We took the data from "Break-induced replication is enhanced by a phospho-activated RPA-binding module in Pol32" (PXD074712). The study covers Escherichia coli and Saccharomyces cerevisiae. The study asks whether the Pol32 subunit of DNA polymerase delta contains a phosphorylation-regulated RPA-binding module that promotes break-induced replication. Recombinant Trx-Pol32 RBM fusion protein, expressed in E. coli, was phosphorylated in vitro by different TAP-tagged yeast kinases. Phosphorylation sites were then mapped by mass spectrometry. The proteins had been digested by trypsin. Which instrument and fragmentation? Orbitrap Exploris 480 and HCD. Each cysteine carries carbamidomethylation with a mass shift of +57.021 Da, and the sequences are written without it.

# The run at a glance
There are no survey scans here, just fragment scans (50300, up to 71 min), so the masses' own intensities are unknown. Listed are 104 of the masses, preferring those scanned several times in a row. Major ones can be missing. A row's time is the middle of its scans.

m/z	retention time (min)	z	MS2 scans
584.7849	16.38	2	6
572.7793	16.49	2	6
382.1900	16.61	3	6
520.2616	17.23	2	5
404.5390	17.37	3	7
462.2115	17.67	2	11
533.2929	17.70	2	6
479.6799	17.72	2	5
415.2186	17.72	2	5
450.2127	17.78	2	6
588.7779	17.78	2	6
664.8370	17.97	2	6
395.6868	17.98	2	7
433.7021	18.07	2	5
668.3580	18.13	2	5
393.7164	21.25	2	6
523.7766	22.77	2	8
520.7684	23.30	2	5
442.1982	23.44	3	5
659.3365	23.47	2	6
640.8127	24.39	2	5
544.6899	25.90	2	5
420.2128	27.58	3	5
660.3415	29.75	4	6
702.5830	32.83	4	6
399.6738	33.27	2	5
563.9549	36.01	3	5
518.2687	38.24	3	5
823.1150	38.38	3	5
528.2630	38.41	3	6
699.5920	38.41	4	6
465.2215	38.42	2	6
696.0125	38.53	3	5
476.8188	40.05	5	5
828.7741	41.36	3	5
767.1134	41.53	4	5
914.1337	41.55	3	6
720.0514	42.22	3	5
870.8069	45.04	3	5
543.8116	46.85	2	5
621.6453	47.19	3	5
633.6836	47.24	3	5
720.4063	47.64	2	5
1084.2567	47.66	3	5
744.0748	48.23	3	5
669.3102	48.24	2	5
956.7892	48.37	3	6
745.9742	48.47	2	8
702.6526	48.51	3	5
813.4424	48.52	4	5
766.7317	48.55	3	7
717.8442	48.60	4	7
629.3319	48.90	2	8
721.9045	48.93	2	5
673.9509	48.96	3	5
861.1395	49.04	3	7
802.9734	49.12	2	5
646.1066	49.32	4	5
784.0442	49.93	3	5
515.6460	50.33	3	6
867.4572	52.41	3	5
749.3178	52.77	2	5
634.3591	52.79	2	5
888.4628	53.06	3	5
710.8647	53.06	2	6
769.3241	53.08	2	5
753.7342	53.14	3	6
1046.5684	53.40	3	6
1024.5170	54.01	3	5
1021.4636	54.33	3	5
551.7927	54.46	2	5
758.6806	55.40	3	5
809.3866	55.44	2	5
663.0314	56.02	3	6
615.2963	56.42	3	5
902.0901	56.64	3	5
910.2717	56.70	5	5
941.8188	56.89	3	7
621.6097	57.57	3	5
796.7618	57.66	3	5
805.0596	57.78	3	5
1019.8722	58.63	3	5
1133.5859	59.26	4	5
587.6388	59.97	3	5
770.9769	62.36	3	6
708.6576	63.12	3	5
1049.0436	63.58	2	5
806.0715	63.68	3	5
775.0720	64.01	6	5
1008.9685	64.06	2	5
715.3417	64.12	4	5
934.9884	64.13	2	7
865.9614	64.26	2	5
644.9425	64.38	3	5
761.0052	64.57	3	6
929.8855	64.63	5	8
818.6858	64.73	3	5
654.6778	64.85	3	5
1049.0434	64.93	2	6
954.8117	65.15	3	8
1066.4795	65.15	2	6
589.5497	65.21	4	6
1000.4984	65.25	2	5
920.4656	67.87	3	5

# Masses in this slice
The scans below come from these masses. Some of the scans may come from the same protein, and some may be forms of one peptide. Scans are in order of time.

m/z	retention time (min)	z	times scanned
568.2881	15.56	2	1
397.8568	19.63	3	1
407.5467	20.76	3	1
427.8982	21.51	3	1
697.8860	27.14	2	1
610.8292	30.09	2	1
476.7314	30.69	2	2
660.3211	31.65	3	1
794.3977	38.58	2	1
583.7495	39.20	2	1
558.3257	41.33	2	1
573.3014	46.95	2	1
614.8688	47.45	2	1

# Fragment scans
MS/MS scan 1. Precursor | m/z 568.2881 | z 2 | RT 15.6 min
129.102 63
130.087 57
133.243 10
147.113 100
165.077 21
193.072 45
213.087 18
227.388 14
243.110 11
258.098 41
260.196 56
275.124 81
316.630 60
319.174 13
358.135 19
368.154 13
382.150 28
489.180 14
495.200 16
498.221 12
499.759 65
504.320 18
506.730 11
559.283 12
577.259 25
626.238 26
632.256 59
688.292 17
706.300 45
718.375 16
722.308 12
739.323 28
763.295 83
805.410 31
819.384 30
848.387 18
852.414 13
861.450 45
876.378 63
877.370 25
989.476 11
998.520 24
Call: HHNQDMIIK
How sure: 0.99
Other candidates: nothing close
Protein: Ribosome maturation factor RimM (rimM, P0A7X8)
Marked peaks: 147.113: y1, 260.196: y2, 504.320: y4, 861.450: y7, 998.520: y8, 499.759: y8++, 275.124: b2, 632.256: b5, 316.630: b5++, 763.295: b6, 382.150: b6++, 876.378: b7, 989.476: b8, 129.102: y1-H2O, 130.087: y1-NH3, 848.387: a7, 559.283: precursor-H2O++, 243.110: internal NQ, 358.135: internal NQD, 489.180: internal NQDM

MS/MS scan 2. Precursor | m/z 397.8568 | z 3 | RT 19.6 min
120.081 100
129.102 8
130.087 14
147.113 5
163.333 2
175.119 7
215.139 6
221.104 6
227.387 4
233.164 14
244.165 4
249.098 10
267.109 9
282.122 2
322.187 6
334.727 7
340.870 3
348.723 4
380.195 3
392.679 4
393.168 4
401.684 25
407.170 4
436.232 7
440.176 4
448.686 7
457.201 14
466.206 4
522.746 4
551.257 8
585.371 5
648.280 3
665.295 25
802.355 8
Call: FIEHNDNFR
How sure: 0.99
Other candidates: nothing close
Protein: Sulfite reductase [NADPH] flavoprotein alpha-component (cysJ, Q8X7U1)
Marked peaks: 175.119: y1, 322.187: y2, 436.232: y3, 551.257: y4, 665.295: y5, 802.355: y6, 401.684: y6++, 466.206: y7++, 522.746: y8++, 648.280: y5-NH3, 392.679: y6-H2O++, 393.168: y6-NH3++, 457.201: y7-H2O++, 233.164: a2, 249.098: internal EH-H2O, 267.109: internal EH, 380.195: internal IEH, 120.081: F immonium

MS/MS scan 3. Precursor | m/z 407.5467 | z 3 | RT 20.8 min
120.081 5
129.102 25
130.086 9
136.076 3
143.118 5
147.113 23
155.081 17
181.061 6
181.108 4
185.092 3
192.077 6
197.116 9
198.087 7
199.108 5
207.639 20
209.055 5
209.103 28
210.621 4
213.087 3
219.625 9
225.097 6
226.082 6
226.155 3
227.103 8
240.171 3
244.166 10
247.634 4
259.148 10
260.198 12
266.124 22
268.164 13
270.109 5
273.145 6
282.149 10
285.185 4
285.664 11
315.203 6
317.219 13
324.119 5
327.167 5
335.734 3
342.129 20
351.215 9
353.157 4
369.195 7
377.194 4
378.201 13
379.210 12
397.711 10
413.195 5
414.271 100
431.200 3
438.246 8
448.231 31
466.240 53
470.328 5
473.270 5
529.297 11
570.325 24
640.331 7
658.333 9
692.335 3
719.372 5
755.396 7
Call: AHGLSPEDPGLK
How sure: 0.99
Other candidates: nothing close
Protein: Aspartate--tRNA ligase, cytoplasmic (DPS1, P04802, Saccharomyces cerevisiae)
Marked peaks: 147.113: y1, 260.198: y2, 317.219: y3, 414.271: y4, 207.639: y4++, 529.297: y5, 658.333: y6, 755.396: y7, 378.201: y7++, 209.103: b2, 266.124: b3, 379.210: b4, 466.240: b5, 282.149: b6++, 692.335: b7, 129.102: y1-H2O, 130.086: y1-NH3, 640.331: y6-H2O, 369.195: y7-H2O++, 448.231: b5-H2O, 273.145: b6-H2O++, 181.108: a2, 351.215: a4, 438.246: a5, 155.081: internal PG, 185.092: internal SP, 199.108: internal PE-CO, 213.087: internal DP, 227.103: internal PE, 268.164: internal PGL, 270.109: internal DPG, 324.119: internal PED-H2O, 342.129: internal PED

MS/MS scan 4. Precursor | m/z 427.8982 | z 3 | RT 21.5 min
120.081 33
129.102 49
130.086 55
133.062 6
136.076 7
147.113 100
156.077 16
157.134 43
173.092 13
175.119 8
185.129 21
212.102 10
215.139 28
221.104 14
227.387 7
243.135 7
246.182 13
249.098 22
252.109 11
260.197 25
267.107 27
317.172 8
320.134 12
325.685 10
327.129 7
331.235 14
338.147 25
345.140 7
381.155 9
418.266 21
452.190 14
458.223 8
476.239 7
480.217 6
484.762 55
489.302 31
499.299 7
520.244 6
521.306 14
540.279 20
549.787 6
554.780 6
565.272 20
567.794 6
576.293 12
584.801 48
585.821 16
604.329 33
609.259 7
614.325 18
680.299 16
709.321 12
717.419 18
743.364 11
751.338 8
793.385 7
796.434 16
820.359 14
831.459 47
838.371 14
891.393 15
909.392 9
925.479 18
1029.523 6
Call: LAEHNLDASAIK
How sure: 0.99
Other candidates: nothing close
Protein: Dihydrolipoyllysine-residue succinyltransferase component of 2-oxoglutarate dehydrogenase complex (sucB, P0AFG7)
Marked peaks: 147.113: y1, 260.197: y2, 331.235: y3, 418.266: y4, 489.302: y5, 604.329: y6, 717.419: y7, 831.459: y8, 484.762: y9++, 584.801: y11++, 185.129: b2, 565.272: b5, 793.385: b7, 129.102: y1-H2O, 130.086: y1-NH3, 540.279: y10-H2O++, 576.293: y11-NH3++, 157.134: a2, 249.098: internal EH-H2O, 252.109: internal HN, 267.107: internal EH, 320.134: internal AEH-H2O, 338.147: internal AEH, 345.140: internal DASA, 381.155: internal EHN, 452.190: internal AEHN, 480.217: internal HNLD

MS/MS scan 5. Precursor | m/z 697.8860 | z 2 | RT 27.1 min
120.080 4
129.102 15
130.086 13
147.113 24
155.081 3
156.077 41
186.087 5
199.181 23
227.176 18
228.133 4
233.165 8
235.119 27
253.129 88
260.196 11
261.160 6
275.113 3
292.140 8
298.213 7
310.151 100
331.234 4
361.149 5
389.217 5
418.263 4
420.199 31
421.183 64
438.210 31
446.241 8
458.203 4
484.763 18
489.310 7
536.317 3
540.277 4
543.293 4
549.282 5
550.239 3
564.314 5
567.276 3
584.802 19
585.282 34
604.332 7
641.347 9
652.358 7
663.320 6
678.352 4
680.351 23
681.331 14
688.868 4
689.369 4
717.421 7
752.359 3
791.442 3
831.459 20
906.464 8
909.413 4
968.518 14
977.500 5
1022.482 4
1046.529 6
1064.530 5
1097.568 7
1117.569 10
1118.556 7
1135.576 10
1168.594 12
Relative to scan 4, this peptide measures about 113.08 Da heavier. Shared peaks include that scan's y3, y4, y5, y6, y7, y8, y9++ and y11++. Moved by the same mass: scan 4's b2 to 298.213 (b3 here), b5 to 678.352 (b6 here), b7 to 906.464 (b8 here).
Call: LLAEHNLDASAIK
How sure: 0.99
Other candidates: nothing close
Protein: Dihydrolipoyllysine-residue succinyltransferase component of 2-oxoglutarate dehydrogenase complex (sucB, P0AFG7)
Marked peaks: 147.113: y1, 260.196: y2, 331.234: y3, 418.263: y4, 489.310: y5, 604.332: y6, 717.421: y7, 831.459: y8, 968.518: y9, 484.763: y9++, 1097.568: y10, 549.282: y10++, 1168.594: y11, 584.802: y11++, 641.347: y12++, 227.176: b2, 298.213: b3, 564.314: b5, 678.352: b6, 791.442: b7, 906.464: b8, 977.500: b9, 1064.530: b10, 1135.576: b11, 129.102: y1-H2O, 130.086: y1-NH3, 540.277: y10-H2O++, 1046.529: b10-H2O, 1117.569: b11-H2O, 1118.556: b11-NH3, 199.181: a2, 536.317: a5, 689.369: precursor-NH3++

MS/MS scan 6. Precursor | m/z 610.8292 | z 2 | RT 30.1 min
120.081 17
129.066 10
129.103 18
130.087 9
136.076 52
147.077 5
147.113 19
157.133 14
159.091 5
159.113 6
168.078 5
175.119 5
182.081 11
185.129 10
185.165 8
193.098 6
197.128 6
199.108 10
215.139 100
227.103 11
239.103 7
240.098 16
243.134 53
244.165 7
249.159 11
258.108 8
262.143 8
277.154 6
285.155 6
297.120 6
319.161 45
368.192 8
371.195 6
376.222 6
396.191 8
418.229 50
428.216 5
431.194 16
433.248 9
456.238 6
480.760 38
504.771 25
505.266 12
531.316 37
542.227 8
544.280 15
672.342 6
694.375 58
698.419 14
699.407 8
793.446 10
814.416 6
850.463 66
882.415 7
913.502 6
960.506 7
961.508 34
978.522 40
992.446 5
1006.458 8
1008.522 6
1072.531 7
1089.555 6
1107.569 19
Call: IEQGVYLVGDK
How sure: 0.99
Other candidates: nothing close
Protein: Exu regulon transcriptional regulator (exuR, P0ACL3)
Marked peaks: 147.113: y1, 262.143: y2, 319.161: y3, 418.229: y4, 531.316: y5, 694.375: y6, 793.446: y7, 850.463: y8, 978.522: y9, 1107.569: y10, 243.134: b2, 371.195: b3, 428.216: b4, 129.103: y1-H2O, 130.087: y1-NH3, 960.506: y9-H2O, 961.508: y9-NH3, 480.760: y9-H2O++, 1089.555: y10-H2O, 672.342: b6-H2O, 215.139: a2, 240.098: internal EQ-H2O, 249.159: internal YL-CO, 258.108: internal EQ, 277.154: internal YL, 285.155: internal QGV, 376.222: internal VYL, 433.248: internal GVYL, 136.076: Y immonium

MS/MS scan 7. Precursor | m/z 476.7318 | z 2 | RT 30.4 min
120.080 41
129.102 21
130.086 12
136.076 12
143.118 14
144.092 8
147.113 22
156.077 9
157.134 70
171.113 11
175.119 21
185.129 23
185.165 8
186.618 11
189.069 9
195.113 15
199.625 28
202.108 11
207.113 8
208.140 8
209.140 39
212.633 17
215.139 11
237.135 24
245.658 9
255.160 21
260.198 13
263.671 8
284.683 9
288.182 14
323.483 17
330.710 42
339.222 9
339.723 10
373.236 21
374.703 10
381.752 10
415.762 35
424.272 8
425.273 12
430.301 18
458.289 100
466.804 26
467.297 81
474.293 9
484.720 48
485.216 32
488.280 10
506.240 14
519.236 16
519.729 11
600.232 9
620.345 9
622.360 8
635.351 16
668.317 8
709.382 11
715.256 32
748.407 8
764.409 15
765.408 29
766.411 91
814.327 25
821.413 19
Call: MGEFAELR
How sure: 0.90
Other candidates: nothing close
Protein: DNA mismatch repair protein MutS (mutS, Q9S6P8)
Marked peaks: 175.119: y1, 488.280: y4, 635.351: y5, 821.413: y7, 189.069: b2, 120.080: F immonium

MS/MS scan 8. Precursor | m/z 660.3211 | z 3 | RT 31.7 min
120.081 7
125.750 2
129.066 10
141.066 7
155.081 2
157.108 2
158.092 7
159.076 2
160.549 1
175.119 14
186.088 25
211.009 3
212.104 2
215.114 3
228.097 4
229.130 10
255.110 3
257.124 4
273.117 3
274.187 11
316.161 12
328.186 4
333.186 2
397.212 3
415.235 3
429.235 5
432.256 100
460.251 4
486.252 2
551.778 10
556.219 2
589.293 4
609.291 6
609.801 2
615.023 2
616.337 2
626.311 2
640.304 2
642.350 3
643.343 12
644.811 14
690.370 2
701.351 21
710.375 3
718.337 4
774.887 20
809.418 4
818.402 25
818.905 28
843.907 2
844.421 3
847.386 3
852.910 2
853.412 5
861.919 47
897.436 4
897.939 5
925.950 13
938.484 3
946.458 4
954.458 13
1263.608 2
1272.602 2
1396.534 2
Call: AGGASSFLADRVEEEGEVR
How sure: 0.99
Other candidates: nothing close
Protein: Sulfite reductase [NADPH] flavoprotein alpha-component (cysJ, Q8X7U1)
Marked peaks: 175.119: y1, 274.187: y2, 460.251: y4, 589.293: y5, 718.337: y6, 847.386: y7, 551.778: y9++, 609.291: y10++, 644.811: y11++, 701.351: y12++, 774.887: y13++, 818.402: y14++, 861.919: y15++, 897.436: y16++, 925.950: y17++, 954.458: y18++, 129.066: b2, 186.088: b3, 257.124: b4, 157.108: y1-H2O, 852.910: y15-H2O++, 853.412: y15-NH3++, 158.092: a3, 229.130: a4, 141.066: internal AS-H2O, 159.076: internal AS, 273.117: internal GGAS, 120.081: F immonium, 818.905: y14++ M+1, 897.939: y16++ M+1

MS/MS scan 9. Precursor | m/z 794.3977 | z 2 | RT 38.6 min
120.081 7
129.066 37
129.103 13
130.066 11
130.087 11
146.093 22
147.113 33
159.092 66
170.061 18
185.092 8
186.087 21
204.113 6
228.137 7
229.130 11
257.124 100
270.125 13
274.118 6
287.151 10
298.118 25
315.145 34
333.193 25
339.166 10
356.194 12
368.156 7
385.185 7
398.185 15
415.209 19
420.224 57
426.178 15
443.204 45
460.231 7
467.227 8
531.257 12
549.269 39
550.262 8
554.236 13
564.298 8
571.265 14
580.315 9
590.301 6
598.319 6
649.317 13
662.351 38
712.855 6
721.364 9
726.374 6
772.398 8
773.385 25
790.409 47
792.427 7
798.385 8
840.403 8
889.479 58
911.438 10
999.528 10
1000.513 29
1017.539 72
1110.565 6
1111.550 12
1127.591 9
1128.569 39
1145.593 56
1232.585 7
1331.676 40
Call: AGQWQQVQLESWK
How sure: 0.99
Other candidates: nothing close
Protein: Ribosome maturation factor RimM (rimM, P0A7X8)
Marked peaks: 147.113: y1, 333.193: y2, 420.224: y3, 549.269: y4, 662.351: y5, 790.409: y6, 889.479: y7, 1017.539: y8, 1145.593: y9, 1331.676: y10, 129.066: b2, 257.124: b3, 443.204: b4, 571.265: b5, 798.385: b7, 129.103: y1-H2O, 130.087: y1-NH3, 531.257: y4-H2O, 772.398: y6-H2O, 773.385: y6-NH3, 999.528: y8-H2O, 1000.513: y8-NH3, 1127.591: y9-H2O, 1128.569: y9-NH3, 564.298: y9-H2O++, 721.364: y11-H2O++, 426.178: b4-NH3, 554.236: b5-NH3, 229.130: a3, 415.209: a4, 186.087: internal GQ, 274.118: internal SW, 287.151: internal QW-CO, 315.145: internal QW, 356.194: internal QQV, 159.092: W immonium

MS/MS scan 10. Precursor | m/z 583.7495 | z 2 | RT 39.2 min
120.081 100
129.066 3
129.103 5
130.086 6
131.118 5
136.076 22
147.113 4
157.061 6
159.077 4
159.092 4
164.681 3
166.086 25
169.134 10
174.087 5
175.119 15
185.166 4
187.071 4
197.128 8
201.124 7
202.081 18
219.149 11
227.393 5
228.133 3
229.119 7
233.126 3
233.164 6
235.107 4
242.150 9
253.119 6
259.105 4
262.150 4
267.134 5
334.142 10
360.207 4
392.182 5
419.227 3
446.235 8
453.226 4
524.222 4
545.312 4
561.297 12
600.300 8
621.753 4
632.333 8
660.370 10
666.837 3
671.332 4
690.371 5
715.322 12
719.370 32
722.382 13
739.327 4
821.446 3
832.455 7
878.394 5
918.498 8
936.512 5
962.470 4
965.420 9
Call: SNSYDFFMR
How sure: 0.99
Other candidates: nothing close
Protein: Aspartate--tRNA ligase, cytoplasmic (DPS1, P04802, Saccharomyces cerevisiae)
Marked peaks: 175.119: y1, 453.226: y3, 600.300: y4, 715.322: y5, 878.394: y6, 965.420: y7, 202.081: b2, 174.087: a2, 120.081: F immonium, 136.076: Y immonium

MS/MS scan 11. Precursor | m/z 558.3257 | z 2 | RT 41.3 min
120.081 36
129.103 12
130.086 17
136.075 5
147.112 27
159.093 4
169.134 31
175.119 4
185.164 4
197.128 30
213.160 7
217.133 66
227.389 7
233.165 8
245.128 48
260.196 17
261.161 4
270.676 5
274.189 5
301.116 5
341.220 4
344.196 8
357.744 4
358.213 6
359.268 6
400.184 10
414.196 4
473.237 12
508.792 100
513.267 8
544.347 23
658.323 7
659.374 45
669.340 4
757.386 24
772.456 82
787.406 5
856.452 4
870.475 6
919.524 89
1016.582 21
Call: VPFLDGQVIK
How sure: 0.99
Other candidates: nothing close
Protein: Ribosome maturation factor RimM (rimM, P0A7X8)
Marked peaks: 147.112: y1, 260.196: y2, 359.268: y3, 544.347: y5, 659.374: y6, 772.456: y7, 919.524: y8, 1016.582: y9, 508.792: y9++, 197.128: b2, 344.196: b3, 757.386: b7, 856.452: b8, 129.103: y1-H2O, 130.086: y1-NH3, 169.134: a2, 185.164: internal VI-CO, 213.160: internal VI, 217.133: internal PF-CO, 233.165: internal FL-CO, 245.128: internal PF, 261.161: internal FL, 301.116: internal DGQ, 341.220: internal QVI, 358.213: internal PFL, 400.184: internal DGQV, 414.196: internal LDGQ, 473.237: internal PFLD, 658.323: internal PFLDGQ, 120.081: F immonium

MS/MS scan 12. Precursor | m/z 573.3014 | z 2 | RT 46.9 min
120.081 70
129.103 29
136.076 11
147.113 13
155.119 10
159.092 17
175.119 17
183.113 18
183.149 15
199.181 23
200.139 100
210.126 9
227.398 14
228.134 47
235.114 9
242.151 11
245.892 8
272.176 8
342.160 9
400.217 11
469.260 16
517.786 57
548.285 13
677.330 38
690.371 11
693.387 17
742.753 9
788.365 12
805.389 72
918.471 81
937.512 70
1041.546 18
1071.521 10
Call: NLLQEMLER
How sure: 0.95
Other candidates: nothing close
Protein: Periplasmic protein TorT (torT, P58358)
Marked peaks: 175.119: y1, 548.285: y4, 677.330: y5, 805.389: y6, 918.471: y7, 228.134: b2, 400.217: y3-NH3, 788.365: y6-NH3, 210.126: b2-H2O, 200.139: a2, 242.151: internal LQ

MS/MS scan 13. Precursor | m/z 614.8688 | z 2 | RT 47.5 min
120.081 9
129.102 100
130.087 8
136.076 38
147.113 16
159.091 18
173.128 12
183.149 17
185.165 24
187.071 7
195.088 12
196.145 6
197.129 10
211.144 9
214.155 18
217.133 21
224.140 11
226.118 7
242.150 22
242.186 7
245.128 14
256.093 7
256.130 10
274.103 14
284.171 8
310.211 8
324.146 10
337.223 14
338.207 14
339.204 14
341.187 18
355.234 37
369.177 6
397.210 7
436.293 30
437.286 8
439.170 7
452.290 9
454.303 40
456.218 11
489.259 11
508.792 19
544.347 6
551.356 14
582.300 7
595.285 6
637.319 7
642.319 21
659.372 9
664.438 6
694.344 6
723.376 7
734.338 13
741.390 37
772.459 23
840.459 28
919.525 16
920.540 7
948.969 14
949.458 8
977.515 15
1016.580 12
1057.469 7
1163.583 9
Relative to scan 11, the neutral mass is about 113.09 Da heavier. The peaks in common include that scan's y1, y5, y6, y7, y8, y9 and y9++. Moved by the same mass: scan 11's b2 to 310.211 (b3 here).
Call: LVPFLDGQVIK
How sure: 0.99
Other candidates: nothing close
Protein: Ribosome maturation factor RimM (rimM, P0A7X8)
Marked peaks: 147.113: y1, 544.347: y5, 659.372: y6, 772.459: y7, 919.525: y8, 1016.580: y9, 508.792: y9++, 310.211: b3, 129.102: y1-H2O, 130.087: y1-NH3, 242.186: y2-H2O, 185.165: a2, 120.081: F immonium
Likely co-fragmented peptide: QLIVPLADSLKPGTYTVDWHVVSVDGHK/5 at m/z 615.73, with 242.150: b2, 284.171: y2, 355.234: b3, 454.303: b4, 456.218: y4, 551.356: b5, 642.319: y6, 664.438: b6, 741.390: y7, 840.459: y8, 977.515: y9

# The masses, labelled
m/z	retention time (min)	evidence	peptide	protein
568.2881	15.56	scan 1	HHNQDMIIK	rimM
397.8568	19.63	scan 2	FIEHNDNFR	cysJ
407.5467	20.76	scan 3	AHGLSPEDPGLK	DPS1
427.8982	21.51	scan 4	LAEHNLDASAIK	sucB
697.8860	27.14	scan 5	LLAEHNLDASAIK	sucB
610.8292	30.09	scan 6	IEQGVYLVGDK	exuR
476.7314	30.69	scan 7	MGEFAELR	mutS
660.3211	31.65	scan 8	AGGASSFLADRVEEEGEVR	cysJ
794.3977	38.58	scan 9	AGQWQQVQLESWK	rimM
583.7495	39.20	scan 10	SNSYDFFMR	DPS1
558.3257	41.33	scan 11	VPFLDGQVIK	rimM
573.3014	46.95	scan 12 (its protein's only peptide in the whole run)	NLLQEMLER	torT (rests on one peptide)
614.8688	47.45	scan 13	LVPFLDGQVIK	rimM

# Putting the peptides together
- Scans 1, 9, 11 and 13: 4 peptides of Ribosome maturation factor RimM (rimM, P0A7X8). These scans cover residues 52-73 and 155-165 of its 182 residues.
- Scans 2 and 8: 2 peptides of Sulfite reductase [NADPH] flavoprotein alpha-component (cysJ, Q8X7U1). These scans cover residues 418-436 and 438-446 of its 599 residues.
- Scans 3 and 10: 2 peptides of Aspartate--tRNA ligase, cytoplasmic (DPS1, P04802, Saccharomyces cerevisiae). These scans cover residues 467-475 and 498-509 of its 557 residues.
- Scans 4 and 5: 2 peptides of Dihydrolipoyllysine-residue succinyltransferase component of 2-oxoglutarate dehydrogenase complex (sucB, P0AFG7). These scans cover residues 121-133 of its 405 residues.